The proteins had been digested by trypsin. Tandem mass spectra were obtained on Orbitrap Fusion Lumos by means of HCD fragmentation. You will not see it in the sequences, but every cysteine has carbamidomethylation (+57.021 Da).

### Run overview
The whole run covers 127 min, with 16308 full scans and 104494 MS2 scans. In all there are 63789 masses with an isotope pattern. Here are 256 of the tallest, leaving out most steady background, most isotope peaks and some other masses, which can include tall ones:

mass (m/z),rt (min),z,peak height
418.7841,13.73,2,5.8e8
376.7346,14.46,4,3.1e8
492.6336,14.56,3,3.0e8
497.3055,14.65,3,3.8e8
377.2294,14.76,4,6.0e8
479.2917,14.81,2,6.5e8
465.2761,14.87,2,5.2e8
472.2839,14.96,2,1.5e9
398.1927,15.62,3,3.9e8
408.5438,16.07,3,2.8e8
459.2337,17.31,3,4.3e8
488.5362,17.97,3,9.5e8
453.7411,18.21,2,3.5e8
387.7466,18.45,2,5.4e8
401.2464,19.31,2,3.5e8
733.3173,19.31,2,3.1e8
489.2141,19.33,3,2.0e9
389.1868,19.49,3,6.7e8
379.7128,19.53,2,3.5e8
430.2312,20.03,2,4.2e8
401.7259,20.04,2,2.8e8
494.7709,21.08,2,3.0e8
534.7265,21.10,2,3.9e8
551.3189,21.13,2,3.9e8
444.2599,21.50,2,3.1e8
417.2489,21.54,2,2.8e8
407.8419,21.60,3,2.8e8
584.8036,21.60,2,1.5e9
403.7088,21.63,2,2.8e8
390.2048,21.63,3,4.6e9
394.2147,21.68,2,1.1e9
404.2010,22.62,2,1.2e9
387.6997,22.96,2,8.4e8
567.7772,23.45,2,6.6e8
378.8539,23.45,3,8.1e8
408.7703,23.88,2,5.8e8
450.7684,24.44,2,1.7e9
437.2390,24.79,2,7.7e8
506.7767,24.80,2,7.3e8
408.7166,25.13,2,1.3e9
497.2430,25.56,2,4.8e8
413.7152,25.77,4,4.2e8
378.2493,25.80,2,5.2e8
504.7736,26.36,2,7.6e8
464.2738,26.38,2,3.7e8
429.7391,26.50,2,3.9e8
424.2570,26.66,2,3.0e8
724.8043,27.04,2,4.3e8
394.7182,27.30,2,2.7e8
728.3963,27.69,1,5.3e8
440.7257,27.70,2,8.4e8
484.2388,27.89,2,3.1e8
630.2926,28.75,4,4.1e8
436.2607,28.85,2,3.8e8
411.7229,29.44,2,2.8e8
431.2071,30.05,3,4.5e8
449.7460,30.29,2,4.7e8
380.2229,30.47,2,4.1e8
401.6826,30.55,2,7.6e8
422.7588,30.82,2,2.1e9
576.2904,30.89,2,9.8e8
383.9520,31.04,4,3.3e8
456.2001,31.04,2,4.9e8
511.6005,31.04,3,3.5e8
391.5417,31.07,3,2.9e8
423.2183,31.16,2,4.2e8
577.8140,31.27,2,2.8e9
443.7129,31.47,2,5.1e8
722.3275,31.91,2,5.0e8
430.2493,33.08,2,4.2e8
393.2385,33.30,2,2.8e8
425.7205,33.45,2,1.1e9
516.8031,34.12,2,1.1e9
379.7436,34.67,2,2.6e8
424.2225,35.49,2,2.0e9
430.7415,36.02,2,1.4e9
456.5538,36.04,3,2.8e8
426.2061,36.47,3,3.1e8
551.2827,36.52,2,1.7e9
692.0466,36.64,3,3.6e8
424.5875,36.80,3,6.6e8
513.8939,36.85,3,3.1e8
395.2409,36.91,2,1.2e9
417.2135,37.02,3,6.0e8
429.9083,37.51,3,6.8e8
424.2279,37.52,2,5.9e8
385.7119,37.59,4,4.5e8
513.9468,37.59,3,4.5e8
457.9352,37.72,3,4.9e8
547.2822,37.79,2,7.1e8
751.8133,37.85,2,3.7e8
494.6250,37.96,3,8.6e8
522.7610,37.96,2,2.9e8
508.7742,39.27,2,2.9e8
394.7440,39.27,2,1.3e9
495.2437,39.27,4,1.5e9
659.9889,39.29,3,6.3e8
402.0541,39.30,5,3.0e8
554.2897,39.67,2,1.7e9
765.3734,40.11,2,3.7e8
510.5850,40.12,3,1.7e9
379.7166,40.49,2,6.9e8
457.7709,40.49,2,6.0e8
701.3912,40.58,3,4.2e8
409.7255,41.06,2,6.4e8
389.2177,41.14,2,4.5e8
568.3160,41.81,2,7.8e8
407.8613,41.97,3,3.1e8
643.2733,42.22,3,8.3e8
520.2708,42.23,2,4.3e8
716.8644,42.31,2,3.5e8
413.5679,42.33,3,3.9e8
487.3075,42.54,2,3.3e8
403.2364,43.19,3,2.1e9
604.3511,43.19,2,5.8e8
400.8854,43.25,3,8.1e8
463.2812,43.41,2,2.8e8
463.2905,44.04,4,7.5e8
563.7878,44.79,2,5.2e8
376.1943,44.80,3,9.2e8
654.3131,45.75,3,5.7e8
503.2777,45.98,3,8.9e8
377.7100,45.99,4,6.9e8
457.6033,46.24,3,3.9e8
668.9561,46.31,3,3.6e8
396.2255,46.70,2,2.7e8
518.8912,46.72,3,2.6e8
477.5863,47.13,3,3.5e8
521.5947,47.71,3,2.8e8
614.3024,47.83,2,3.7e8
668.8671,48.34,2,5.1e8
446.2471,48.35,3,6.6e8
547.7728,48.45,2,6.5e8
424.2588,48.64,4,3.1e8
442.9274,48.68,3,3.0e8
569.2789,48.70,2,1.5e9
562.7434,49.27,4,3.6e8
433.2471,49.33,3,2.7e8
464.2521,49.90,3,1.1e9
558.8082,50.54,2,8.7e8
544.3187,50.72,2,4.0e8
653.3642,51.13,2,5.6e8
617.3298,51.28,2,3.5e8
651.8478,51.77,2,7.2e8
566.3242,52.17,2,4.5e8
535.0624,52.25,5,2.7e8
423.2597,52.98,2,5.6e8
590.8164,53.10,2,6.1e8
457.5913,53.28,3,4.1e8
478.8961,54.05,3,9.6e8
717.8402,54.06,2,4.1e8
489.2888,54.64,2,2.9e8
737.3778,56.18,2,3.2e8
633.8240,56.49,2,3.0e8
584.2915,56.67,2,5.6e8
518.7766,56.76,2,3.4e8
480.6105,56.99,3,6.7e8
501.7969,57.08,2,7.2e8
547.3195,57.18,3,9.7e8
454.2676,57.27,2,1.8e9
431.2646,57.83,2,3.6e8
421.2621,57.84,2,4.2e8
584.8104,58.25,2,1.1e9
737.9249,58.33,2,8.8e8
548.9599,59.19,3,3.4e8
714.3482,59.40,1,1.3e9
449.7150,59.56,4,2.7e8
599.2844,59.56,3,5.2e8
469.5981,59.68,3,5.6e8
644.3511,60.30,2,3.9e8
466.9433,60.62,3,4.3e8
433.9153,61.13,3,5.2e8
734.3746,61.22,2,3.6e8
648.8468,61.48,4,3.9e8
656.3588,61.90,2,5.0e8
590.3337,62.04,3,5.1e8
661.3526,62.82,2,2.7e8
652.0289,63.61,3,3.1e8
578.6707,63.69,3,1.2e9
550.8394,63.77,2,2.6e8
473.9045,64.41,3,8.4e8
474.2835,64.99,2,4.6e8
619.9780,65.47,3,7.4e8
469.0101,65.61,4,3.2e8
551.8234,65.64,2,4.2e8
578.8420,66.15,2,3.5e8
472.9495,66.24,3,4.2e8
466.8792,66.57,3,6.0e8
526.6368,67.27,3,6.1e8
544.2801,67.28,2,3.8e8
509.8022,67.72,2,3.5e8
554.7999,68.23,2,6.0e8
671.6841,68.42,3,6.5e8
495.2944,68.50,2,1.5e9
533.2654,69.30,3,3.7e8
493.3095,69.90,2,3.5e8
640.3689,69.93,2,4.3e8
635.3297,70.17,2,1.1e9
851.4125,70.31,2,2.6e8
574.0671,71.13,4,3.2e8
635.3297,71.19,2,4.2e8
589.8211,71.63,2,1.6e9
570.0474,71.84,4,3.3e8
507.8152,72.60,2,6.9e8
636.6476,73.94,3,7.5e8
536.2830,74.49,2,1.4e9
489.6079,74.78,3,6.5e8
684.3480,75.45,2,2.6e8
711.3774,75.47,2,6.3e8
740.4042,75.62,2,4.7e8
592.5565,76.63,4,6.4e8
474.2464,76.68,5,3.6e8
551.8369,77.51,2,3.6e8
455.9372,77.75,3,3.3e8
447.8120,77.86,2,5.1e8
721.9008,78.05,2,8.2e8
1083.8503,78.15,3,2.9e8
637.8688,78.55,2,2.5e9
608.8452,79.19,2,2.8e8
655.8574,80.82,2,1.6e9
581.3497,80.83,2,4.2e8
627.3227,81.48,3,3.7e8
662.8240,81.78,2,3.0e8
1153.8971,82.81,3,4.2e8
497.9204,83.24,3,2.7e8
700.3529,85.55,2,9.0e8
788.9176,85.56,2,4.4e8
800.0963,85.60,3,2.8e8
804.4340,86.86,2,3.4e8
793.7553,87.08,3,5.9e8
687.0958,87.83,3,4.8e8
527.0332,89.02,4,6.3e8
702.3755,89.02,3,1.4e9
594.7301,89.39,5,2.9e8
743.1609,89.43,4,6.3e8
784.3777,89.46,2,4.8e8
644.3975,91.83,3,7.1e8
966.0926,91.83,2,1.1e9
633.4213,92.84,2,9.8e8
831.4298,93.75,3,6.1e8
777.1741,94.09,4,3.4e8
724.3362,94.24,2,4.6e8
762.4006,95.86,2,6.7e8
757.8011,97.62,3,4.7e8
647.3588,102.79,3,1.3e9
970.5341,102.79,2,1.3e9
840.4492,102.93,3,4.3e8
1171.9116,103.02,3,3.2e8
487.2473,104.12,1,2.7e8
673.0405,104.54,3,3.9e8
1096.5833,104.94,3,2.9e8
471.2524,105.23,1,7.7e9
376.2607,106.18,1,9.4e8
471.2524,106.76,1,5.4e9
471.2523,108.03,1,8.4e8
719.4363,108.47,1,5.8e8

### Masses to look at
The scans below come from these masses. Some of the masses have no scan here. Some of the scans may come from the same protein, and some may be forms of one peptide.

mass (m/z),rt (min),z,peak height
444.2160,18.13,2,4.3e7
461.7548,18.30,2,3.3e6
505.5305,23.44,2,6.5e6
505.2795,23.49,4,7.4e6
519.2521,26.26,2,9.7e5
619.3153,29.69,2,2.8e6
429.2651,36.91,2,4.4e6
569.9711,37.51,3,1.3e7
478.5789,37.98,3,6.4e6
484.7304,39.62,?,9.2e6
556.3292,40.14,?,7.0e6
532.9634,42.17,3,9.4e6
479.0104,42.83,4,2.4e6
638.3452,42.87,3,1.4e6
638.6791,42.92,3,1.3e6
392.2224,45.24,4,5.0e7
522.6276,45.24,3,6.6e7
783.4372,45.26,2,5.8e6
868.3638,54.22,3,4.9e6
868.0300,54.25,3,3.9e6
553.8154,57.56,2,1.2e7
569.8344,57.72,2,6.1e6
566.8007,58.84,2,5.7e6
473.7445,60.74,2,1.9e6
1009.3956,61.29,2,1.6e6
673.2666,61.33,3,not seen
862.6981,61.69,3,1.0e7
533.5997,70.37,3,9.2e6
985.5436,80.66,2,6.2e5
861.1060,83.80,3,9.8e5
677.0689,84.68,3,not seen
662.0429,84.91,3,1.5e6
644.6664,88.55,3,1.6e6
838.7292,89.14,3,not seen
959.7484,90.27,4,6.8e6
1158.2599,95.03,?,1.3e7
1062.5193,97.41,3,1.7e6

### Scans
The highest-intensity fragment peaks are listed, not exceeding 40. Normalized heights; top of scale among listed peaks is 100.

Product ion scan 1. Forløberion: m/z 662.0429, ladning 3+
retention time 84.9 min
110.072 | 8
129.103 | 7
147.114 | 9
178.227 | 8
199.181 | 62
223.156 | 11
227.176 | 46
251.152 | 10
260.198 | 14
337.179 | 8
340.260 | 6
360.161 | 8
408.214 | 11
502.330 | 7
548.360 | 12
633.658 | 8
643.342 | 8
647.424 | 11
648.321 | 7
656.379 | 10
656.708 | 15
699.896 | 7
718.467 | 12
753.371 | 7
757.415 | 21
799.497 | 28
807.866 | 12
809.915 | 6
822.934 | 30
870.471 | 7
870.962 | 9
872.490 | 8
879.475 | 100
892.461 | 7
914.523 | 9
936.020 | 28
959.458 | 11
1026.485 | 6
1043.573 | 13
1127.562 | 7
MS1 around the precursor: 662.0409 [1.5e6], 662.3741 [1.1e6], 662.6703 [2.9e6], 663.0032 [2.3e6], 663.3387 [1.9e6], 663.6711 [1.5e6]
Marked peaks: y1 +K (147.114); y2 +L (260.198); y4 +LE (502.330); y7 +PTV (799.497); y8 +D (914.523); y9 +E (1043.573); y12 2+ +LNK (699.896); y13 2+ +D (757.415); y14 2+ +M (822.934); y15 2+ +L (879.475); y16 2+ +L (936.020); b2 +IL (227.176); b3 +L (340.260); y1-H2O (129.103); y15-H2O 2+ (870.471); y15-NH3 2+ (870.962); a2 (199.181); internal LMD (360.161)
First choice: ILLMDLNKEDPTVLELK
Est. probability: 99%

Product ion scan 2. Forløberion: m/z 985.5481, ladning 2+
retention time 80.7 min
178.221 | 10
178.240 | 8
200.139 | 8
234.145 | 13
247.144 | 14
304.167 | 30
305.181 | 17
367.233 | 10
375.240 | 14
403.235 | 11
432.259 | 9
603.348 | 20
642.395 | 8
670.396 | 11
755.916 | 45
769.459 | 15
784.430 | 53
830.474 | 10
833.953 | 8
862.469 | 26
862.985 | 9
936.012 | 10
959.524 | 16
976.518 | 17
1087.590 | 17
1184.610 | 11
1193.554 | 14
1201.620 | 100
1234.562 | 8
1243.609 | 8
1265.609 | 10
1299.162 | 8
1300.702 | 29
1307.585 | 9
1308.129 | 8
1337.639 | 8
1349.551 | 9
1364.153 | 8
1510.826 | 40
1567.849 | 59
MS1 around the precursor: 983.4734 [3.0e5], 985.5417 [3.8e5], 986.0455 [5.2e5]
Marked peaks: y2 +SK (234.145); y3 +A (305.181); y6 +NAL (603.348); y8 +NI (830.474); y9 +E (959.524); y10 +Q (1087.590); y11 +N (1201.620); y12 +V (1300.702); y14 +PL (1510.826); y14 2+ (755.916); y15 +G (1567.849); y15 2+ (784.430); y16 2+ +V (833.953); y17 2+ +G (862.469); y18 2+ +F (936.012); b2 +VF (247.144); b3 +G (304.167); b4 +V (403.235); b7 +GPL (670.396); b8 +V (769.459); y11-NH3 (1184.610); a4 (375.240); a7 (642.395); internal VGPL (367.233)
First choice: VFGVGPLVNQENINALASK
Est. probability: 90%

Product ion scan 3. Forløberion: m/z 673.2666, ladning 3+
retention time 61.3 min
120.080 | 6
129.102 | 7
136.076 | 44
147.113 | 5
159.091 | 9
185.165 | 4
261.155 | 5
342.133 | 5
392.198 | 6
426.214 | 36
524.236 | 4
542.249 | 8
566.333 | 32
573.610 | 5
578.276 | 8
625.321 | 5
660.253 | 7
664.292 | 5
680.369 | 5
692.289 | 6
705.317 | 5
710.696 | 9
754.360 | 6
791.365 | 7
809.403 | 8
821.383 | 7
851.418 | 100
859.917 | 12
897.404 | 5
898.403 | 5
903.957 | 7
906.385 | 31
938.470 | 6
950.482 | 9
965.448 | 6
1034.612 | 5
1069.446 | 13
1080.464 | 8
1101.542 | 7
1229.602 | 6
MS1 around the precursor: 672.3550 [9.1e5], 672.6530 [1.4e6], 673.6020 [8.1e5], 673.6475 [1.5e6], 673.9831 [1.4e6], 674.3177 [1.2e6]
Marked peaks: y1 +K (147.113); y2 +N (261.155); y3 +M (392.198); y4 +W (578.276); y6 +GW (821.383); y8 +GS (965.448); y9 +D (1080.464); y1-H2O (129.102); imm(Y) (136.076); imm(W) (159.091)
First choice: YDGNCAEQDGSGWWMNK
Est. probability: 90%
Probable second peptide in the scan: FVQSDDVDYVPEDTVYK, 3+, precursor 673.65. Ions: y5 (625.321); b6 (692.289); y6 (754.360); b7 (791.365); y7 (851.418); b8 (906.385); y8 (950.482); b9 (1069.446)

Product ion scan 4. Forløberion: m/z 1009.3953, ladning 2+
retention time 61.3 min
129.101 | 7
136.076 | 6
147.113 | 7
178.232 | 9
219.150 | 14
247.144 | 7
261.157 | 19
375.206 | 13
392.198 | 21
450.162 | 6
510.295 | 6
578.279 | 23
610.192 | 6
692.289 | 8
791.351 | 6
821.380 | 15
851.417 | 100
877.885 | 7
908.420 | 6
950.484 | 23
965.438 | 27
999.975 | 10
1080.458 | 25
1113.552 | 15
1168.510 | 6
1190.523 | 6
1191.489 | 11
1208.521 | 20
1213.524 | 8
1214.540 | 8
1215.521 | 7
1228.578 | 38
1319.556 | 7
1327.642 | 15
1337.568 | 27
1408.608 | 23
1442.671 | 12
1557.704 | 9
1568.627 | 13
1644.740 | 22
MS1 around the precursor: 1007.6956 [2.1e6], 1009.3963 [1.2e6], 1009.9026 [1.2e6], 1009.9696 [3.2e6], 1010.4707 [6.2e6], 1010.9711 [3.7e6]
Same neutral mass as scan 3, in a different charge state and at about the same time. Recurring here: scan 3's y1, y2, y3, y4, y6, y8 and y9.
Marked peaks: y1 +K (147.113); y2 +N (261.157); y3 +M (392.198); y4 +W (578.279); y6 +GW (821.380); y7 +S (908.420); y8 +G (965.438); y9 +D (1080.458); y10 +Q (1208.521); y11 +E (1337.568); y12 +A (1408.608); y13 +C (1568.627); b4 (450.162); b5 +C (610.192); y1-H2O (129.101); y10-H2O (1190.523); y10-NH3 (1191.489); y11-H2O (1319.556); imm(Y) (136.076)
First choice: YDGNCAEQDGSGWWMNK
Est. probability: 99%
Probable second peptide in the scan: FVQSDDVDYVPEDTVYK, 2+, precursor 1009.97. Ions: b2 (247.144); b3 (375.206); y4 (510.295); b6 (692.289); y7 (851.417); y8 (950.484); y9 (1113.552); y10 (1228.578); y11 (1327.642); y12 (1442.671); y13 (1557.704); y14 (1644.740)

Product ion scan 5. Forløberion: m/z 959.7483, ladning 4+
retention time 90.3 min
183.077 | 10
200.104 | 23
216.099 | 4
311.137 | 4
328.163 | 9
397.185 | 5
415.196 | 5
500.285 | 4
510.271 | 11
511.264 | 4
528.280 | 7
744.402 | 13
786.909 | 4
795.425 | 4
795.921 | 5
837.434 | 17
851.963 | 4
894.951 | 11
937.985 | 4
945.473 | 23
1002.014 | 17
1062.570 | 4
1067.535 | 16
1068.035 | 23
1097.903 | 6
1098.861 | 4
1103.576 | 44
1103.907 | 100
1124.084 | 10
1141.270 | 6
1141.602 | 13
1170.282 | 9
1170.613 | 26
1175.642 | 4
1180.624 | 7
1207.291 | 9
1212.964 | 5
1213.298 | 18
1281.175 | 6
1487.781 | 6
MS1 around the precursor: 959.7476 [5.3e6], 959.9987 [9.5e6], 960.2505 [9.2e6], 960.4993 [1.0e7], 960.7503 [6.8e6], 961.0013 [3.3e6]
Marked peaks: y13 2+ (744.402); y15 2+ +GE (837.434); y16 2+ +D (894.951); y17 2+ +T (945.473); y18 2+ +L (1002.014); y19 2+ +M (1067.535); y20 2+ +I (1124.084); y21 2+ +L (1180.624); y30 3+ (1103.576); y31 3+ +L (1141.270); y32 3+ +S (1170.282); y33 3+ +Q (1212.964); b2 +AQ (200.104); b3 +Q (328.163); b4 +S (415.196); b5 +L (528.280); b15 2+ (795.425); b16 2+ +I (851.963); b2-NH3 (183.077); b3-NH3 (311.137); b4-H2O (397.185); b5-H2O (510.271); b15-NH3 2+ (786.909); a5 (500.285); internal QS (216.099); b15 2+ isotope (795.921); y19 2+ isotope (1068.035); y30 3+ isotope (1103.907); y31 3+ isotope (1141.602); y32 3+ isotope (1170.613); y33 3+ isotope (1213.298)
First choice: AQQSLPELSNHASILIMLTDGEPTEGVMDRTQILK
Est. probability: 90%

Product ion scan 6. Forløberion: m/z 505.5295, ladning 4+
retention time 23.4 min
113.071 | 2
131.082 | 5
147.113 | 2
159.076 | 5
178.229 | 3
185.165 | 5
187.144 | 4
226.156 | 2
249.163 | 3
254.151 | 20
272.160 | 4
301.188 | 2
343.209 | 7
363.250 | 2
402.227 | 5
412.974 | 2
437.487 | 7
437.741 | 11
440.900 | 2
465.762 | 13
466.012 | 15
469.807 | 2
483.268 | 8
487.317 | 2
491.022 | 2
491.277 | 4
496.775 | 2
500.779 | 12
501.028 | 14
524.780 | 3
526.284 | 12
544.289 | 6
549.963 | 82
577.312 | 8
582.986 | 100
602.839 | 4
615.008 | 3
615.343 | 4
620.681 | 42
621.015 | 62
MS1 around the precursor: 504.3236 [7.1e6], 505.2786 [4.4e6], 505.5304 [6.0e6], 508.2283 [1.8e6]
Marked peaks: y6 2+ (343.209); y9 2+ +PHE (524.780); y10 2+ +R (602.839); y10 3+ (402.227); y12 3+ +KD (483.268); y13 3+ +E (526.284); y15 3+ +VA (582.986); y15 4+ (437.487); y16 3+ +I (620.681); y16 4+ (465.762); y17 4+ +T (491.022); b2 +GT (159.076); b3 +I (272.160); b15 3+ (549.963); b3-H2O (254.151); a2 (131.082); parent-H2O 4+ (500.779); parent-NH3 4+ (501.028); y15 4+ isotope (437.741); y16 4+ isotope (466.012); y17 4+ isotope (491.277); y16 3+ isotope (621.015)
First choice: GTIVAEKDRPHEGTRPVR as its M+1 isotope
Est. probability: 80%
Close rivals: another sequence or form - 20%

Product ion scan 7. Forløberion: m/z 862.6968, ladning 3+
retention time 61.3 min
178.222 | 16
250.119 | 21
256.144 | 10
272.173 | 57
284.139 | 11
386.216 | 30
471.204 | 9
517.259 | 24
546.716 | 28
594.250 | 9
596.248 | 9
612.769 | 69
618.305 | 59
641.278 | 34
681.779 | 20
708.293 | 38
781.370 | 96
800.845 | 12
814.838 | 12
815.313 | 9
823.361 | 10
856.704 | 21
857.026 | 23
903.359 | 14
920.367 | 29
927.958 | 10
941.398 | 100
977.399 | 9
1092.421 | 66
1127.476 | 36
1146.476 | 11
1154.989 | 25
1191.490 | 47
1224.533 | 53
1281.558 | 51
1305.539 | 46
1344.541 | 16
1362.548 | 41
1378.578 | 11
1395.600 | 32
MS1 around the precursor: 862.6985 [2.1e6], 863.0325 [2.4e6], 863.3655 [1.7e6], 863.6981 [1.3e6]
Marked peaks: y2 +PR (272.173); y3 +N (386.216); y4 +M (517.259); y5 +T (618.305); y6 +Y (781.370); y7 +C (941.398); y7 2+ (471.204); y8 +W (1127.476); y9 +P (1224.533); y9 2+ (612.769); y10 +G (1281.558); y10 2+ (641.278); y11 +N (1395.600); y19 2+ (1154.989); b4 (594.250); b5 +N (708.293); b7 +PD (920.367); b8 +G (977.399); b9 +D (1092.421); b9 2+ (546.716); b10 +V (1191.490); b10 2+ (596.248); b11 +N (1305.539); b12 +G (1362.548); b12 2+ (681.779); b14 2+ +PW (823.361); b15 2+ +C (903.359); y11-NH3 (1378.578); y19-NH3 2+ (1146.476); b12-H2O (1344.541); b14-NH3 2+ (814.838); a2 (250.119); parent-H2O 3+ (856.704); parent-NH3 3+ (857.026); internal PW-CO (256.144); internal PW (284.139)
First choice: NYCRNPDGDVNGPWCYTMNPR
Est. probability: 99%

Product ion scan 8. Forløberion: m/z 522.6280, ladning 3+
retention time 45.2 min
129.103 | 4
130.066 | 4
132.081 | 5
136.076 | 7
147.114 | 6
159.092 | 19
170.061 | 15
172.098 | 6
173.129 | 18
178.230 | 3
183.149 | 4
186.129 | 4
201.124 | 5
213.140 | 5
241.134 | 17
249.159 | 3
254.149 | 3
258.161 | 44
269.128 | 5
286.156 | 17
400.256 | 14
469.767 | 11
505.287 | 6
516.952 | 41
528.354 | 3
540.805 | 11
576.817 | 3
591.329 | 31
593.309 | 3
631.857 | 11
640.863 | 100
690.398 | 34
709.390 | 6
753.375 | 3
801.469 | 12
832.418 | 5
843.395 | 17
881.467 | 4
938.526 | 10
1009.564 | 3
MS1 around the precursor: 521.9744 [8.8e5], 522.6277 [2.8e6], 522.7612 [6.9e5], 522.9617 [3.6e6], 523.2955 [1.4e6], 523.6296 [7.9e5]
Marked peaks: y1 +K (147.114); y4 +PGV (400.256); y5 +K (528.354); y7 +CI (801.469); y8 +H (938.526); y8 2+ (469.767); y9 +A (1009.564); y9 2+ (505.287); y10 2+ +A (540.805); y11 2+ +T (591.329); y12 2+ +V (640.863); y13 2+ +V (690.398); b2 +WV (286.156); y1-H2O (129.103); y12-H2O 2+ (631.857); a2 (258.161); parent-NH3 3+ (516.952); internal VT-CO (173.129); internal VT (201.124); internal PGV (254.149); imm(W) (159.092)
First choice: WVVTAAHCIKPGVK
Est. probability: 99%

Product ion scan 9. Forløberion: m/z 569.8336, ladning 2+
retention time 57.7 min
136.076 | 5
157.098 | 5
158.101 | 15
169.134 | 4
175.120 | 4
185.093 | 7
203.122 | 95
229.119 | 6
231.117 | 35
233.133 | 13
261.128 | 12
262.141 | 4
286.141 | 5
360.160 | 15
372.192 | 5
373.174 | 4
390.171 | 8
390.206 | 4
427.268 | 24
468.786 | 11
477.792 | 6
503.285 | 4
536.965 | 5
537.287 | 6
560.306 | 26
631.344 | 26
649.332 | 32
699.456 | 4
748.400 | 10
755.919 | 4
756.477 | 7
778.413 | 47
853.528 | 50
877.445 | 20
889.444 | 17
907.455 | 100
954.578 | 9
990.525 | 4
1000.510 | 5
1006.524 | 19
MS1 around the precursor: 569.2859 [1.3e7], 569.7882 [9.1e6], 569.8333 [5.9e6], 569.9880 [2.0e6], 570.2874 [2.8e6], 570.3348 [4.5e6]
Marked peaks: y1 +R (175.120); y6 (699.456); y7 +G (756.477); y8 +P (853.528); y8 2+ (427.268); y9 +T (954.578); y9 2+ (477.792); b2 +SP (185.093); b3 +T (286.141); y9-H2O 2+ (468.786); a2 (157.098)
First choice: SPTPGALVQLR
Est. probability: 99%

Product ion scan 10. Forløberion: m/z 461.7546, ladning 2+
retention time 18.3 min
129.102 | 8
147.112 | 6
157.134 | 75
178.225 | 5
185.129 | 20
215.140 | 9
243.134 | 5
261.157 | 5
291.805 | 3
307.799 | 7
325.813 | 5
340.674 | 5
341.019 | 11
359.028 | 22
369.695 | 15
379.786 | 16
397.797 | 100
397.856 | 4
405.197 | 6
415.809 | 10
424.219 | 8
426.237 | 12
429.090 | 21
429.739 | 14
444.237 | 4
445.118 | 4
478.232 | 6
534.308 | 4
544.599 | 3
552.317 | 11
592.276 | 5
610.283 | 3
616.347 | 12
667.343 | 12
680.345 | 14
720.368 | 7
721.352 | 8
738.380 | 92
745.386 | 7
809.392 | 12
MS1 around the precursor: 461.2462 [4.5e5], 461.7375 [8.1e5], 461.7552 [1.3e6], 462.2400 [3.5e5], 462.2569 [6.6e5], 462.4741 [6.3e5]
Marked peaks: y1 +K (147.112); y2 +N (261.157); y3 +Y (424.219); y4 +K (552.317); y5 +D (667.343); y6 +A (738.380); y6 2+ (369.695); y7 2+ +I (426.237); b2 +AI (185.129); y1-H2O (129.102); y4-H2O (534.308); y6-H2O (720.368); y6-NH3 (721.352); a2 (157.134); internal ADKY (478.232)
First choice: AIADKYNK
Est. probability: 98%

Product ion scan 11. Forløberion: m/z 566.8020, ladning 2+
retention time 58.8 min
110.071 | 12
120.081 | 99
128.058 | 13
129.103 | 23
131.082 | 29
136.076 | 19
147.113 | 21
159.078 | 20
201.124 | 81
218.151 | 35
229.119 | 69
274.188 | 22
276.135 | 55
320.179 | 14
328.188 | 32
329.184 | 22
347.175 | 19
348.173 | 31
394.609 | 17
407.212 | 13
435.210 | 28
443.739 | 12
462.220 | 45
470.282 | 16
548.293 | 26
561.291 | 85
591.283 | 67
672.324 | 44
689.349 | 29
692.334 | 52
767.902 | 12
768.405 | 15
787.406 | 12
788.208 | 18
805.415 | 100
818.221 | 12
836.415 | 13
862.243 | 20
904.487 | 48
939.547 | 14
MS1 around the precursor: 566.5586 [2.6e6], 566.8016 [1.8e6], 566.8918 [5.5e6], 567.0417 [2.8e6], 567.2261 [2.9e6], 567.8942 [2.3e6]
Marked peaks: y1 +K (147.113); y5 (591.283); y6 +T (692.334); y7 +L (805.415); y8 +V (904.487); b2 +DL (229.119); b3 +V (328.188); y1-H2O (129.103); y3-H2O (347.175); y7-H2O (787.406); y8-H2O 2+ (443.739); a2 (201.124)
First choice: DLVLTPEMSK
Est. probability: 99%

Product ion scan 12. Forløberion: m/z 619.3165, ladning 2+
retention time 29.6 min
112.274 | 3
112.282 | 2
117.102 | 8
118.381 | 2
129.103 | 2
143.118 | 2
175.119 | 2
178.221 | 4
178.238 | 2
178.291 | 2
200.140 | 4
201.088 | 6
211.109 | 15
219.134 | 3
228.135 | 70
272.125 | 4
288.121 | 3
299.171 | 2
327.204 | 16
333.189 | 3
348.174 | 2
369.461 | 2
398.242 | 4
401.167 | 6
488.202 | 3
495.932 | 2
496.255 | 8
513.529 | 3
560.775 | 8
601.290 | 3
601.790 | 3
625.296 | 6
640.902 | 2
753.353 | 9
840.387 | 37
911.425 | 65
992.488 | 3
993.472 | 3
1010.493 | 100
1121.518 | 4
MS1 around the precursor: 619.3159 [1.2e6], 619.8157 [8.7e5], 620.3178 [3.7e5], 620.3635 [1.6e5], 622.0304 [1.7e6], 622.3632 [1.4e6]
Marked peaks: y1 +R (175.119); y3 +SA (333.189); y4 +Y (496.255); y5 +E (625.296); y6 +Q (753.353); y7 +S (840.387); y8 +A (911.425); y9 +V (1010.493); b2 +VQ (228.135); b3 +V (327.204); b4 +A (398.242); y9-NH3 (993.472); y10-NH3 (1121.518); y10-H2O 2+ (560.775); b2-NH3 (211.109); a2 (200.140); internal QVA (299.171)
First choice: VQVASQEYSAR
Est. probability: 99%

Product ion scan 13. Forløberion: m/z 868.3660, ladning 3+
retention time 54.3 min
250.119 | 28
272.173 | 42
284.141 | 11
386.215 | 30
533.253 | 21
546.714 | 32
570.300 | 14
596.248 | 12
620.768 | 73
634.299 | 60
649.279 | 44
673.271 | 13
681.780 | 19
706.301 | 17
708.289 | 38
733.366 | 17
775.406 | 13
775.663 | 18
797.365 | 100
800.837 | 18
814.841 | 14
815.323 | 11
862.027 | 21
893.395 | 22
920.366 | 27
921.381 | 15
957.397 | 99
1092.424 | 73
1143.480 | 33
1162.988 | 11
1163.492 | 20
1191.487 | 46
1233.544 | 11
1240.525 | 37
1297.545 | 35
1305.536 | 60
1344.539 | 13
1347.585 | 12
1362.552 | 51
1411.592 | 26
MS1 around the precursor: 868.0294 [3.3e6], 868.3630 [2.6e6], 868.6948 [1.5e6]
Marked peaks: y2 +PR (272.173); y3 +N (386.215); y4 +M(+15.99) (533.253); y5 +T (634.299); y6 +Y (797.365); y7 +C (957.397); y8 +W (1143.480); y9 +P (1240.525); y9 2+ (620.768); y10 +G (1297.545); y10 2+ (649.279); y11 +N (1411.592); y11 2+ (706.301); y19 2+ (1162.988); y19 3+ (775.663); b5 (708.289); b7 +PD (920.366); b9 +GD (1092.424); b9 2+ (546.714); b10 +V (1191.487); b10 2+ (596.248); b11 +N (1305.536); b12 +G (1362.552); b12 2+ (681.780); y5-CH4SO (570.300); y6-CH4SO (733.366); y7-CH4SO (893.395); y10-CH4SO (1233.544); b12-H2O (1344.539); b12-NH3 2+ (673.271); b14-NH3 2+ (814.841); a2 (250.119); a10 (1163.492); parent-H2O 3+ (862.027); internal PW (284.141)
First choice: NYCRNPDGDVNGPWCYTM(+15.99)NPR as its M+1 isotope
Est. probability: 99%

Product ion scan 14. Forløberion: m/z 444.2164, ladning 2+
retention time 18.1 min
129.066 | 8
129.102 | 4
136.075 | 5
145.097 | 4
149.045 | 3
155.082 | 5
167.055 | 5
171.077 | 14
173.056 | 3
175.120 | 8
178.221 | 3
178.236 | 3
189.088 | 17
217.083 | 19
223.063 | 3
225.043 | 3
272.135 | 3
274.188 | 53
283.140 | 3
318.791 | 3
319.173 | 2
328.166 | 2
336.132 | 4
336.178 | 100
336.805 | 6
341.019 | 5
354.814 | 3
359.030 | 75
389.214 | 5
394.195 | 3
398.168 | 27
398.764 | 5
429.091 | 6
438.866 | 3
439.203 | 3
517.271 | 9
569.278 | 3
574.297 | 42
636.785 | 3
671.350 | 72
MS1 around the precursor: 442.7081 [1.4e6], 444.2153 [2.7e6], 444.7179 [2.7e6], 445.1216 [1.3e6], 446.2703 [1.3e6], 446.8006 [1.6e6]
Marked peaks: y1 +R (175.120); y2 +V (274.188); y3 +D (389.214); y4 +Q (517.271); y5 +G (574.297); y6 +P (671.350); y6 2+ (336.178); b2 +TD (217.083); a2 (189.088); internal PG (155.082); internal PGQ (283.140); internal DPGQ (398.168)
First choice: TDPGQDVR
Est. probability: 99%

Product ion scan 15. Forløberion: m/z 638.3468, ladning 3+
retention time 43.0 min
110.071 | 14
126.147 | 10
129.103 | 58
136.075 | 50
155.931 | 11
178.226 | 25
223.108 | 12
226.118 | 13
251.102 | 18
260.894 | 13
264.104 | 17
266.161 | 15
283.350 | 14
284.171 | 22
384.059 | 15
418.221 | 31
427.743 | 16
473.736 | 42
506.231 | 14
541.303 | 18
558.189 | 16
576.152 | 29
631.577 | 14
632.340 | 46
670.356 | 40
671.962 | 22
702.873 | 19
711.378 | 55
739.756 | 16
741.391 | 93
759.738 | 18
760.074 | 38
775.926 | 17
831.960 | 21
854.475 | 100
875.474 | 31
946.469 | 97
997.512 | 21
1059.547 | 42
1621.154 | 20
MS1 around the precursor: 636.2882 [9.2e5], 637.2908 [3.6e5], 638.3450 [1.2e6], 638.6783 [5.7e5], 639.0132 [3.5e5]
Marked peaks: y2 +HK (284.171); y4 +EK (541.303); y5 +E (670.356); y6 +A (741.391); y7 +L (854.475); y7 2+ (427.743); y12 2+ (711.378); y14 2+ +LK (831.960); y15 2+ +S (875.474); b2 +YS (251.102); b8 (946.469); b8 2+ (473.736); b9 +I (1059.547); y1-H2O (129.103); y2-H2O (266.161); y12-NH3 2+ (702.873); a2 (223.108); parent-H2O 3+ (632.340); imm(H) (110.071); imm(Y) (136.075)
First choice: YSLKPNDQILAEEKHK
Est. probability: 99%

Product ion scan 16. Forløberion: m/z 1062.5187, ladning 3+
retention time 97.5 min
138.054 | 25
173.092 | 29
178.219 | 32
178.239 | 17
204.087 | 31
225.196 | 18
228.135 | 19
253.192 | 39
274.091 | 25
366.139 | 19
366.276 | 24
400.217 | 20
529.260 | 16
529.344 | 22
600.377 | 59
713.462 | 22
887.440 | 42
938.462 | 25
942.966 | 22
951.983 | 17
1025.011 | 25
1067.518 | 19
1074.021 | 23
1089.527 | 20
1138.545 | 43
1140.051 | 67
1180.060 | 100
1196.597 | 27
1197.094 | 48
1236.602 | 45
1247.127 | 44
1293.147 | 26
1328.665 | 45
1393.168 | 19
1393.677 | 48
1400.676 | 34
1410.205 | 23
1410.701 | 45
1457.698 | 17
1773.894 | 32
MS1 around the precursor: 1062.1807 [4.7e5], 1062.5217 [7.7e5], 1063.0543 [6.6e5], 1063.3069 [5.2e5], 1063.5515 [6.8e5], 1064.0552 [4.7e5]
Marked peaks: y8 (938.462); y9 +E (1067.518); y10 +A (1138.545); y12 +YV (1400.676); y15 +PLY (1773.894); y15 2+ (887.440); y17 2+ +FQ (1025.011); y18 2+ +E (1089.527); y19 2+ +T (1140.051); y20 2+ +I (1196.597); y21 2+ +T (1247.127); y22 2+ +Y (1328.665); y23 2+ +E (1393.168); b2 +TA (173.092); b4 +VQ (400.217); b5 +E (529.260); y16-NH3 2+ (942.966); b12-H2O (1393.677); internal VQ (228.135); y20 2+ isotope (1197.094)
First choice: TAVQEYTITEFQPLYYVAESFNDAKEK as its M+1 isotope
Est. probability: 99%

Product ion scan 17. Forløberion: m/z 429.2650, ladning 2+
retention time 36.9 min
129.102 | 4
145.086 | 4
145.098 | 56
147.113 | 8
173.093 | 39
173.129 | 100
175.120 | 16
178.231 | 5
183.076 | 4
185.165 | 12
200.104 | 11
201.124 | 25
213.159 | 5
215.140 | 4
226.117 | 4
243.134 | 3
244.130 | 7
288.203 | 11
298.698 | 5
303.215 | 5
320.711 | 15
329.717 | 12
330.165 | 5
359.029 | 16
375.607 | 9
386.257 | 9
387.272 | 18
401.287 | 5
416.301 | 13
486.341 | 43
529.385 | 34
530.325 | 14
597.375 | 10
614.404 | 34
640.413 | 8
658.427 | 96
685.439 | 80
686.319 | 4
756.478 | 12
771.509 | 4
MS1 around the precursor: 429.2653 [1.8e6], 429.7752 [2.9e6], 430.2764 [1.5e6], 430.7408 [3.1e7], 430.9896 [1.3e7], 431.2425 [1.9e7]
Marked peaks: y1 +R (175.120); y2 +L (288.203); y3 +V (387.272); y4 +V (486.341); y5 +Q (614.404); y6 +A (685.439); y7 +A (756.478); b2 +TA (173.093); b3 +A (244.130); y5-NH3 (597.375); b3-H2O (226.117); a2 (145.098); internal VL-CO (185.165); internal AQ (200.104); internal VL (213.159)
First choice: TAAQVVLR
Est. probability: 99%

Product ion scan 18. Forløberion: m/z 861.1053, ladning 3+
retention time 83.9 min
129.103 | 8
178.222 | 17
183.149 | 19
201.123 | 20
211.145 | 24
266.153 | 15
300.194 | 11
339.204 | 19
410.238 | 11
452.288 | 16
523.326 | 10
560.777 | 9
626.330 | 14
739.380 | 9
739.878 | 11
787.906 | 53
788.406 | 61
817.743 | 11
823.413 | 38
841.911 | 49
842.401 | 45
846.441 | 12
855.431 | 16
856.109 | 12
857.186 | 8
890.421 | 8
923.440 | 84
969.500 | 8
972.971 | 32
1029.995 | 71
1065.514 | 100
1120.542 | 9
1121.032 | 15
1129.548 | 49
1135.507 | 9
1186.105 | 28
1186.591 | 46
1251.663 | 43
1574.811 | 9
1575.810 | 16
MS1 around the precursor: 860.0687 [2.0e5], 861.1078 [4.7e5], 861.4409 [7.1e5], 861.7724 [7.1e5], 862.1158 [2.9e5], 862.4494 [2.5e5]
Marked peaks: y4 2+ (266.153); y14 2+ (841.911); y15 2+ +Y (923.440); y16 2+ +V (972.971); y17 2+ +N (1029.995); y18 2+ +A (1065.514); y19 2+ +Q (1129.548); y21 3+ +PL (823.413); b2 +LP (211.145); b4 +LQ (452.288); b5 +A (523.326); y19-H2O 2+ (1120.542); y19-NH3 2+ (1121.032); a2 (183.149); parent-NH3 3+ (855.431); internal PLQ (339.204); internal PLQA (410.238)
First choice: LPLQANVYPMTTMAYIQDAERR
Est. probability: 90%

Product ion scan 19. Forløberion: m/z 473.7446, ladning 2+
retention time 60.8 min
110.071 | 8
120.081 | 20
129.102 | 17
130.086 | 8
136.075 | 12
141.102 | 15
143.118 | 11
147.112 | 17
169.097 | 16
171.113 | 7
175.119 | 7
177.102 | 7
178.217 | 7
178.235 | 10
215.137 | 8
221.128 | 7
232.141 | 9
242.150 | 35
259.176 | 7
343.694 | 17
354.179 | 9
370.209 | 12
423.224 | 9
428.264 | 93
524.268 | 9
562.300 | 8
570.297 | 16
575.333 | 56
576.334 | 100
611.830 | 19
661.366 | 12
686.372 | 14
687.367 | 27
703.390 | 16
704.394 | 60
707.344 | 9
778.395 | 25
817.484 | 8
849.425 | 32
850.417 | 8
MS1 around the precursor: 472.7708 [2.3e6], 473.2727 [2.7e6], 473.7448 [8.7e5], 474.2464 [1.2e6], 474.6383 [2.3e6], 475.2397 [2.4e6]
Marked peaks: y1 +K (147.112); y3 +FE (423.224); y4 +F (570.297); y5 +H (707.344); y5 2+ (354.179); y6 +A (778.395); y7 +A (849.425); b2 +PA (169.097); b5 +AHF (524.268); y1-H2O (129.102); y1-NH3 (130.086); a2 (141.102); imm(H) (110.071); imm(F) (120.081)
First choice: PAAHFFEK
Est. probability: 99%

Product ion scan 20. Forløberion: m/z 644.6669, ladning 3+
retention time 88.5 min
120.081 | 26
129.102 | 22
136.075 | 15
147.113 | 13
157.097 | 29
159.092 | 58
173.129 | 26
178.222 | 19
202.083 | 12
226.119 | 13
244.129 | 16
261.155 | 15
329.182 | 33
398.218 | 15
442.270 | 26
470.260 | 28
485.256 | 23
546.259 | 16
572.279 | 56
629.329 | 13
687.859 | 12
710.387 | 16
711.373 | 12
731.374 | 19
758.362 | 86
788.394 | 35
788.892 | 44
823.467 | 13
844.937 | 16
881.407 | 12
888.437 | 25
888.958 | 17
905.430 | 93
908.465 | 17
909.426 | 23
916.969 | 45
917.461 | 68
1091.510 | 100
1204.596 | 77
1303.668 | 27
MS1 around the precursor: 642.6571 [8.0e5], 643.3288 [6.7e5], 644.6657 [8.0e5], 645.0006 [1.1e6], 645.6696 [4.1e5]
Marked peaks: y1 +K (147.113); y2 +N (261.155); y3 +H (398.218); y4 +S (485.256); y5 +S (572.279); y6 +W (758.362); y7 +F (905.430); y8 +W (1091.510); y8 2+ (546.259); y9 +L (1204.596); y10 +V (1303.668); y11 2+ +A (687.859); y12 2+ +S (731.374); y13 2+ +N (788.394); y14 2+ +L (844.937); y15 2+ +S (888.437); y16 2+ +G (916.969); b2 +VG (157.097); b3 +S (244.129); b7 (629.329); y16-NH3 2+ (908.465); b3-H2O (226.119); b8-H2O (710.387); b8-NH3 (711.373); b9-H2O (823.467); a2 (129.102); internal NS (202.083); imm(F) (120.081); imm(W) (159.092); y13 2+ isotope (788.892)
First choice: VGSLNSAVLWFWSSHNK
Est. probability: 99%

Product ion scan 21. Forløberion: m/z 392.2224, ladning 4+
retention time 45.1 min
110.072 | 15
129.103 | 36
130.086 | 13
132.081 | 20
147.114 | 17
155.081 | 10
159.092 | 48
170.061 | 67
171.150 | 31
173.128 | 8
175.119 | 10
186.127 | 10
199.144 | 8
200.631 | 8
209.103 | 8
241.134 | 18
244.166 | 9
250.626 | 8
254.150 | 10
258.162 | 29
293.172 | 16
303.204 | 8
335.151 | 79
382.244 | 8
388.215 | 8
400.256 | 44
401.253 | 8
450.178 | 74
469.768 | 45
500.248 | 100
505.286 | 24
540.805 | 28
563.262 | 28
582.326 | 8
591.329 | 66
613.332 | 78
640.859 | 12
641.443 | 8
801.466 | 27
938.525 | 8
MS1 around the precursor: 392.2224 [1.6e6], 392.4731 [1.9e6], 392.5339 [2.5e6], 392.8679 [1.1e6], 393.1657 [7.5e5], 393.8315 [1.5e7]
The same neutral mass as scan 8, in a different charge state and at about the same time. The peaks in common include that scan's y4, y7, y8, y8 2+, y9 2+, y10 2+, y11 2+ and y12 2+.
Marked peaks: y1 +K (147.114); y3 +GV (303.204); y4 +P (400.256); y4 2+ (200.631); y6 +IK (641.443); y7 +C (801.466); y8 +H (938.525); y8 2+ (469.768); y9 2+ +A (505.286); y10 2+ +A (540.805); y11 2+ +T (591.329); y12 2+ +V (640.859); y1-H2O (129.103); y1-NH3 (130.086); y4-H2O (382.244); y11-H2O 2+ (582.326); a2 (258.162); internal PGV (254.150); imm(H) (110.072); imm(W) (159.092)
First choice: WVVTAAHCIKPGVK
Est. probability: 99%
Probable second peptide in the scan: LRDDLLDCR, 3+, precursor 392.53. Ions: y1 (175.119); y2 (335.151); y3 (450.178); b4 (500.248); y4 (563.262); b5 (613.332)

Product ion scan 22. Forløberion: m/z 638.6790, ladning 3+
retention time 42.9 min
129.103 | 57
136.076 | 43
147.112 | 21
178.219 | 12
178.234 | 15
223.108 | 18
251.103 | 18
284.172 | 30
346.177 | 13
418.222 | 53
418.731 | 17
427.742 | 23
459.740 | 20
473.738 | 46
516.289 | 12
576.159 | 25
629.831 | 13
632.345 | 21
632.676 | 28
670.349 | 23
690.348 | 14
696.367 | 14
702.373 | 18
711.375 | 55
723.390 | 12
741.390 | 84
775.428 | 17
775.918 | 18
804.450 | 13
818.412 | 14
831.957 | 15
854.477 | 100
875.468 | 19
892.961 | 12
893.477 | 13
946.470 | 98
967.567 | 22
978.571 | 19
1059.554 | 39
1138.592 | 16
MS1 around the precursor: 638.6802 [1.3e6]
Marked peaks: y1 +K (147.112); y2 +H (284.172); y5 +EEK (670.349); y6 +A (741.390); y7 +L (854.477); y7 2+ (427.742); y8 +I (967.567); y12 2+ (711.375); y13 2+ +K (775.428); y14 2+ +L (831.957); y15 2+ +S (875.468); b2 +YS (251.103); b7 (818.412); b8 +Q (946.470); b8 2+ (473.738); b9 +I (1059.554); y1-H2O (129.103); y6-H2O (723.390); y7-H2O 2+ (418.731); y12-H2O 2+ (702.373); b3-H2O (346.177); a2 (223.108); parent-H2O 3+ (632.345); parent-NH3 3+ (632.676); imm(Y) (136.076)
First choice: YSLKPNDQILAEEKHK as its M+1 isotope
Est. probability: 99%

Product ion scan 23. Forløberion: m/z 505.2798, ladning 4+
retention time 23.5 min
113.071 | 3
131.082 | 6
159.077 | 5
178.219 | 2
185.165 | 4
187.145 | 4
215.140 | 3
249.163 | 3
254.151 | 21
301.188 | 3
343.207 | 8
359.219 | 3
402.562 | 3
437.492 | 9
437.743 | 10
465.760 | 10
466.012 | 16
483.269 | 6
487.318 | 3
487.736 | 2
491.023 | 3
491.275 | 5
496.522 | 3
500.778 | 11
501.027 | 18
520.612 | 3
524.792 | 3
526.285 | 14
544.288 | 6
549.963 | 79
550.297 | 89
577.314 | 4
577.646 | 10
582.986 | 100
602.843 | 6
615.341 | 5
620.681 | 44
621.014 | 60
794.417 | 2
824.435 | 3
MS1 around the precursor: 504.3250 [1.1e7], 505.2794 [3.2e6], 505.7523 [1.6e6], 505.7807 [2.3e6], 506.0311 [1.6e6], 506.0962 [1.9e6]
Marked peaks: y6 2+ (343.207); y9 2+ +PHE (524.792); y10 2+ +R (602.843); y12 3+ +KD (483.269); y13 3+ +E (526.285); y15 3+ +VA (582.986); y15 4+ (437.492); y16 3+ +I (620.681); y16 4+ (465.760); y17 4+ +T (491.023); b2 +GT (159.077); b15 2+ (824.435); b15 3+ (549.963); b3-H2O (254.151); a2 (131.082); parent-H2O 4+ (500.778); parent-NH3 4+ (501.027); internal TI-CO (187.145); internal TI (215.140); y15 4+ isotope (437.743); y16 4+ isotope (466.012); y17 4+ isotope (491.275); b15 3+ isotope (550.297); y16 3+ isotope (621.014)
First choice: GTIVAEKDRPHEGTRPVR
Est. probability: 99%

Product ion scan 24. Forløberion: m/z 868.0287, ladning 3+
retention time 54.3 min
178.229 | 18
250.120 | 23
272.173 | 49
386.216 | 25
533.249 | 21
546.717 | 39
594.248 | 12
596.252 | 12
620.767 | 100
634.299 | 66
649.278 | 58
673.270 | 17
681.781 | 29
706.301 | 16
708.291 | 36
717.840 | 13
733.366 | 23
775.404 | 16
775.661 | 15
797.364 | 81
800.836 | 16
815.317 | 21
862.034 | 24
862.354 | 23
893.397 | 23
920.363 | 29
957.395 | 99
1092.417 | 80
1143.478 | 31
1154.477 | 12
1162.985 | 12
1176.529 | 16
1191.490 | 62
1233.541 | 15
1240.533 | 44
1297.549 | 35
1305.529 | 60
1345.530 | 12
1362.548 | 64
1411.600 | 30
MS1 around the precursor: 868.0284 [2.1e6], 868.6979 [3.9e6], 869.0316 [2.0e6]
Compared with scan 7, the neutral mass is about 16.00 Da heavier. Shared peaks include that scan's b9 2+, b10, b10 2+, b11, b12, b12 2+, y2 and y3. Shifted by that mass: that scan's y4 to 533.249, y5 to 634.299, y6 to 797.364, y7 to 957.395, y8 to 1143.478.
Marked peaks: y2 +PR (272.173); y3 +N (386.216); y4 +M(+15.99) (533.249); y5 +T (634.299); y6 +Y (797.364); y7 +C (957.395); y8 +W (1143.478); y9 +P (1240.533); y9 2+ (620.767); y10 +G (1297.549); y10 2+ (649.278); y11 +N (1411.600); y11 2+ (706.301); y19 2+ (1162.985); y19 3+ (775.661); b4 (594.248); b5 +N (708.291); b7 +PD (920.363); b9 +GD (1092.417); b9 2+ (546.717); b10 +V (1191.490); b10 2+ (596.252); b11 +N (1305.529); b12 +G (1362.548); b12 2+ (681.781); y6-CH4SO (733.366); y7-CH4SO (893.397); y9-CH4SO (1176.529); y19-NH3 2+ (1154.477); b12-NH3 (1345.530); b12-NH3 2+ (673.270); a2 (250.120); parent-H2O 3+ (862.034); parent-NH3 3+ (862.354)
First choice: NYCRNPDGDVNGPWCYTM(+15.99)NPR
Est. probability: 99%

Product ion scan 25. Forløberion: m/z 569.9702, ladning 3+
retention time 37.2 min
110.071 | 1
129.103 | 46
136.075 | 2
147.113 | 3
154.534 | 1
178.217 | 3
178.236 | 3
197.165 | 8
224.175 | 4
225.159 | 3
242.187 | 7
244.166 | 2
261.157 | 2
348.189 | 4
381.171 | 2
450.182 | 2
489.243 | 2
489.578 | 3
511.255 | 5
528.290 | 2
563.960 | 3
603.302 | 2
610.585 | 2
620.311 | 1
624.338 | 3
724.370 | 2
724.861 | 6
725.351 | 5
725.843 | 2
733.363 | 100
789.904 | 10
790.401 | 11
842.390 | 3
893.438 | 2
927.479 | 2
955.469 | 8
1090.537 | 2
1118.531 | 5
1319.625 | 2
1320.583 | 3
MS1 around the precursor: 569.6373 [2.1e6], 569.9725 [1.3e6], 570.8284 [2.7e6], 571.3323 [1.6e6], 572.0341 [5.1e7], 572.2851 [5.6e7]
Marked peaks: y1 +K (147.113); y2 +N (261.157); y3 +S (348.189); y4 +Y (511.255); y5 +I (624.338); y10 2+ (620.311); y12 2+ +PE (733.363); y12 3+ (489.243); y13 2+ +I (789.904); b2 +KI (242.187); y1-H2O (129.103); b2-H2O (224.175); b2-NH3 (225.159); parent-NH3 3+ (563.960); imm(Y) (136.075); y12 3+ isotope (489.578); y13 2+ isotope (790.401)
First choice: KIPERGECIIYSNK as its M+1 isotope
Est. probability: 99%

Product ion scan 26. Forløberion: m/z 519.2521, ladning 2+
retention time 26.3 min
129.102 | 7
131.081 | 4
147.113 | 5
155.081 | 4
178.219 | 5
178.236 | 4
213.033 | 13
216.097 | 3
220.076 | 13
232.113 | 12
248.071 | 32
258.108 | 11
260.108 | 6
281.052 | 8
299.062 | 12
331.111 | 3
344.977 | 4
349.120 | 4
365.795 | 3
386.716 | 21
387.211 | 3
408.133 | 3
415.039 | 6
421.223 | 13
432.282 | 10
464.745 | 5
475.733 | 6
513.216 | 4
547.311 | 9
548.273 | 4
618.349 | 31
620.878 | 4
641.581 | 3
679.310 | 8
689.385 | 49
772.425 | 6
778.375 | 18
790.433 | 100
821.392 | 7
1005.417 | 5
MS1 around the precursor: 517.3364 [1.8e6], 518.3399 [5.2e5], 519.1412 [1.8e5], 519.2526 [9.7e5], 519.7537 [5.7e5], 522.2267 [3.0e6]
Marked peaks: y1 +K (147.113); y4 +ATL (432.282); y5 +D (547.311); y6 +A (618.349); y7 +A (689.385); y8 +T (790.433); y9 2+ +C (475.733); b2 +SC (248.071); b3 +T (349.120); y1-H2O (129.102); y8-H2O (772.425); y8-H2O 2+ (386.716); y8-NH3 2+ (387.211); b3-H2O (331.111); a2 (220.076); internal AAD (258.108)
First choice: SCTAADATLK
Est. probability: 99%

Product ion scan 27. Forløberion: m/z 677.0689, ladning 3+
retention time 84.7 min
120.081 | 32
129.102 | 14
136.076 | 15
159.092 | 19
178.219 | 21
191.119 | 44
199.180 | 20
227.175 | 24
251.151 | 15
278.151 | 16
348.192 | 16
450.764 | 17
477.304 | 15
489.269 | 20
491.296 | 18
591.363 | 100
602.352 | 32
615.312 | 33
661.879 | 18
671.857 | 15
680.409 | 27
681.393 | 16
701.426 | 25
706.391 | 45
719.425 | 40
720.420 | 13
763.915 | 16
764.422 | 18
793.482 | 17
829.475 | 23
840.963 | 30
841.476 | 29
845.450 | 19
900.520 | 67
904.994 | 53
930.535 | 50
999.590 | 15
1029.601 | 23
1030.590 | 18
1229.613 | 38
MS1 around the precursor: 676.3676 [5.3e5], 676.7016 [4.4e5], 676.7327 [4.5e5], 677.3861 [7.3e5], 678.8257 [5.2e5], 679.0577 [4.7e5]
Marked peaks: y4 (489.269); y5 +I (602.352); y6 +V (701.426); y7 +Q (829.475); y8 +T (930.535); y9 +V (1029.601); y13 2+ (719.425); b2 +HI (251.151); b5 +VLQ (591.363); b9 (999.590); y1-H2O (129.102); y12-H2O 2+ (661.879); b9-H2O 2+ (491.296)
First choice: HIVLQPPTIVTQVIEVNK as its M+1 isotope
Est. probability: 90%

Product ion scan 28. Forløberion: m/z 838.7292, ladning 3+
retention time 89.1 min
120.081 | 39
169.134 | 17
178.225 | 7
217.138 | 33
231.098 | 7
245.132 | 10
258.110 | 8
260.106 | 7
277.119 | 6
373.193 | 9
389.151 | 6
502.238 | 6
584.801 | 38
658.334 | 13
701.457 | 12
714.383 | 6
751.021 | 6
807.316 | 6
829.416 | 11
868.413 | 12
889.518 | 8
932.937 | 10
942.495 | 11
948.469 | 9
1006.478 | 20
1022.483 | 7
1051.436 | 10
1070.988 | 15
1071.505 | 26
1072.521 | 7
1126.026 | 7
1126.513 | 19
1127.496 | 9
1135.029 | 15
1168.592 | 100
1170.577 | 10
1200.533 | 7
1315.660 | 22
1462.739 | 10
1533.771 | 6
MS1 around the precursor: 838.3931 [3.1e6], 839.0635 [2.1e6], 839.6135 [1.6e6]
Marked peaks: y5 (714.383); y6 +D (829.416); y7 +I (942.495); y9 +PE (1168.592); y9 2+ (584.801); y10 +F (1315.660); y10 2+ (658.334); y11 +F (1462.739); y12 +A (1533.771); y14 2+ +SD (868.413); y15 2+ +E (932.937); y16 2+ +F (1006.478); y17 2+ +E (1070.988); y18 2+ +Q (1135.029); y19 2+ +M (1200.533); b2 +IM (245.132); b3 +Q (373.193); b4 +E (502.238); b9 (1051.436); y18-H2O 2+ (1126.026); y18-NH3 2+ (1126.513); a2 (217.138); internal QE (258.110); internal MQ (260.106); internal EF (277.119); internal MQE (389.151); imm(F) (120.081)
First choice: IMQEFESDAFFPEIDFEKYK as its M+1 isotope
Est. probability: 99%

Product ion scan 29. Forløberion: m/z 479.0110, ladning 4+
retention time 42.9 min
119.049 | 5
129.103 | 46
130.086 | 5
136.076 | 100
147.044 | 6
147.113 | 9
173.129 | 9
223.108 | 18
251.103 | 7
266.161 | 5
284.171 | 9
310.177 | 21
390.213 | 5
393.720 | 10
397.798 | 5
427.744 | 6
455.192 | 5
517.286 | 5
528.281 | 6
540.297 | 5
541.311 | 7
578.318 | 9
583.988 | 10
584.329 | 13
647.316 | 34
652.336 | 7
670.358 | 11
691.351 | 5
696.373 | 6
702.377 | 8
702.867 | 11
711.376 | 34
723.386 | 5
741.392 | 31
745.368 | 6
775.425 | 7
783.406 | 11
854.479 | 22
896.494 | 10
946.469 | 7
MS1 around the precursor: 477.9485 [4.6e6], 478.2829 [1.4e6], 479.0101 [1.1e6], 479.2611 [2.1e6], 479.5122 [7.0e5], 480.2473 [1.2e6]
Same neutral mass as scan 15, at another charge and at about the same time. Recurring here: scan 15's b8, y2, y4, y5, y6, y7, y7 2+ and y12 2+.
Marked peaks: y1 +K (147.113); y2 +H (284.171); y4 +EK (541.311); y5 +E (670.358); y6 +A (741.392); y7 +L (854.479); y7 2+ (427.744); y12 2+ (711.376); y13 2+ +K (775.425); y13 3+ (517.286); y15 3+ +SL (583.988); b2 +YS (251.103); b8 (946.469); y1-H2O (129.103); y1-NH3 (130.086); y2-H2O (266.161); y5-H2O (652.336); y6-H2O (723.386); y12-H2O 2+ (702.377); y12-NH3 2+ (702.867); a2 (223.108); internal PNDQ (455.192); imm(Y) (136.076)
First choice: YSLKPNDQILAEEKHK
Est. probability: 99%

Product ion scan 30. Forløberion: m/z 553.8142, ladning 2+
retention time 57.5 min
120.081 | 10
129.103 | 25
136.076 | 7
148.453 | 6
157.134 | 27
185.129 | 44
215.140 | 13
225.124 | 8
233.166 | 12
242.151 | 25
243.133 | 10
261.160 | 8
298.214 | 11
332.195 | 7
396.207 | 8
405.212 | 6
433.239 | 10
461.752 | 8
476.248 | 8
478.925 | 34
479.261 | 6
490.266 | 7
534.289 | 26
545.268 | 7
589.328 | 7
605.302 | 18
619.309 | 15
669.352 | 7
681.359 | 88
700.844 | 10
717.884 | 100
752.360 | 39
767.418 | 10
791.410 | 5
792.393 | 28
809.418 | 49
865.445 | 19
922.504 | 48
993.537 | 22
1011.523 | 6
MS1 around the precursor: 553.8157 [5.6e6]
Marked peaks: y3 +NAK (332.195); y4 +T (433.239); y5 +T (534.289); y6 +F (681.359); y7 +Q (809.418); y7 2+ (405.212); y8 +L (922.504); y8 2+ (461.752); y9 +A (993.537); b2 +LA (185.129); b3 +L (298.214); y1-H2O (129.103); y7-H2O (791.410); y7-NH3 (792.393); y7-H2O 2+ (396.207); a2 (157.134); internal LQ (242.151); internal LQFT (490.266); imm(F) (120.081)
First choice: LALQFTTNAK
Est. probability: 99%

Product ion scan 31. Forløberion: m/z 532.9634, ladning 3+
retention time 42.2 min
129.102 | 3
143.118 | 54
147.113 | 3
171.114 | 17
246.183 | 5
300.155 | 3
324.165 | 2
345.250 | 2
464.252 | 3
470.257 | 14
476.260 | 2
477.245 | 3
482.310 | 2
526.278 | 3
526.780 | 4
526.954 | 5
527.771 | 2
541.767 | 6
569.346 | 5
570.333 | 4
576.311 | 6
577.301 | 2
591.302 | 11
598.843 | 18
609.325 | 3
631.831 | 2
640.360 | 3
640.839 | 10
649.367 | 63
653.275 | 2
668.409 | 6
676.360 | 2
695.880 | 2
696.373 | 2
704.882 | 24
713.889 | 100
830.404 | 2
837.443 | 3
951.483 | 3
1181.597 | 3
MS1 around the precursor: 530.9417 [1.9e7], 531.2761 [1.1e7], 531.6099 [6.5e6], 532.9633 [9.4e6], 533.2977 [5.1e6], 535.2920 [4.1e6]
Marked peaks: y1 +K (147.113); y2 +V (246.183); y3 +V (345.250); y4 +H (482.310); y5 +S (569.346); y6 +V (668.409); y10 2+ (570.333); y11 2+ +G (598.843); y12 2+ +T (649.367); y13 2+ +E (713.889); y13 3+ (476.260); b2 +GL (171.114); b3 +E (300.155); b8 (830.404); b13 2+ (676.360); y1-H2O (129.102); y12-H2O 2+ (640.360); y13-H2O 2+ (704.882); a2 (143.118); parent-H2O 3+ (526.954)
First choice: GLETGSREVVSHVVK
Est. probability: 99%

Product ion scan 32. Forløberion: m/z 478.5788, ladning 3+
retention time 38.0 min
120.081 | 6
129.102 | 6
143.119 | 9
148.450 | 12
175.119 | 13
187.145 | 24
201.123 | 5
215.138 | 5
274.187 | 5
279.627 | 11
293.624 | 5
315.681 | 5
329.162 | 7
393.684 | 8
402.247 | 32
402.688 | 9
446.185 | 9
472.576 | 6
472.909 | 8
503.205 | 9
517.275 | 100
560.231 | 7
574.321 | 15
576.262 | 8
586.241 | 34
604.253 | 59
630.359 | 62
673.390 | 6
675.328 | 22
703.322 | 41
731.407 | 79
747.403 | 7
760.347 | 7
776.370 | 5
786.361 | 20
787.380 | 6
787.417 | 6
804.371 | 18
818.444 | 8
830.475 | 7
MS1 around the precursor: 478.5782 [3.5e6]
Marked peaks: y1 +R (175.119); y2 +V (274.187); y3 +Q (402.247); y4 +D (517.275); y5 +L (630.359); y5 2+ (315.681); y6 +T (731.407); y7 +V (830.475); b3 +RCE (446.185); b4 +G (503.205); b5 +T (604.253); b6 +V (703.322); b7 +T (804.371); b7 2+ (402.688); b5-H2O (586.241); b5-H2O 2+ (293.624); b7-H2O (786.361); b7-H2O 2+ (393.684); a5 (576.262); a6 (675.328); a7 (776.370); parent-H2O 3+ (472.576); internal TL-CO (187.145); internal TV (201.123); internal TL (215.138); parent-H2O 3+ isotope (472.909)
First choice: RCEGTVTLDQVR
Est. probability: 99%

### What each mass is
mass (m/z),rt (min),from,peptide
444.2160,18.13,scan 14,TDPGQDVR
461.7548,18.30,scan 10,AIADKYNK
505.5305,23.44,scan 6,GTIVAEKDRPHEGTRPVR as its M+1 isotope (uncertain)
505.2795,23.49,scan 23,GTIVAEKDRPHEGTRPVR
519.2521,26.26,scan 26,SCTAADATLK
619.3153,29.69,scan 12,VQVASQEYSAR
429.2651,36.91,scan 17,TAAQVVLR
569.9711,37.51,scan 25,KIPERGECIIYSNK as its M+1 isotope
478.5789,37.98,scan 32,RCEGTVTLDQVR
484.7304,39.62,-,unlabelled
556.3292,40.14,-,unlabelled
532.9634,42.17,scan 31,GLETGSREVVSHVVK
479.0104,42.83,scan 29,YSLKPNDQILAEEKHK
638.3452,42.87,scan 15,YSLKPNDQILAEEKHK
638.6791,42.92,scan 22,YSLKPNDQILAEEKHK as its M+1 isotope
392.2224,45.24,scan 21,WVVTAAHCIKPGVK
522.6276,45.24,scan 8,WVVTAAHCIKPGVK
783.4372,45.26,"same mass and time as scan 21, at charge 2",WVVTAAHCIKPGVK
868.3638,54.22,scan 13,NYCRNPDGDVNGPWCYTM(+15.99)NPR as its M+1 isotope
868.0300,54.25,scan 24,NYCRNPDGDVNGPWCYTM(+15.99)NPR
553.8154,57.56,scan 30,LALQFTTNAK
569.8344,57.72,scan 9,SPTPGALVQLR
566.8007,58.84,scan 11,DLVLTPEMSK
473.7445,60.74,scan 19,PAAHFFEK
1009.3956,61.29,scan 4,YDGNCAEQDGSGWWMNK
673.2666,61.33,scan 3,YDGNCAEQDGSGWWMNK
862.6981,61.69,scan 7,NYCRNPDGDVNGPWCYTMNPR
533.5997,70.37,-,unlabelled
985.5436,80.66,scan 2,VFGVGPLVNQENINALASK
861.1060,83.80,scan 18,LPLQANVYPMTTMAYIQDAERR
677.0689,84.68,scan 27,HIVLQPPTIVTQVIEVNK as its M+1 isotope
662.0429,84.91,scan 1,ILLMDLNKEDPTVLELK
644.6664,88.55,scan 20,VGSLNSAVLWFWSSHNK
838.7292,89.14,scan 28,IMQEFESDAFFPEIDFEKYK as its M+1 isotope
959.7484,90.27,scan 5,AQQSLPELSNHASILIMLTDGEPTEGVMDRTQILK
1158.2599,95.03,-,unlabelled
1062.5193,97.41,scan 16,TAVQEYTITEFQPLYYVAESFNDAKEK as its M+1 isotope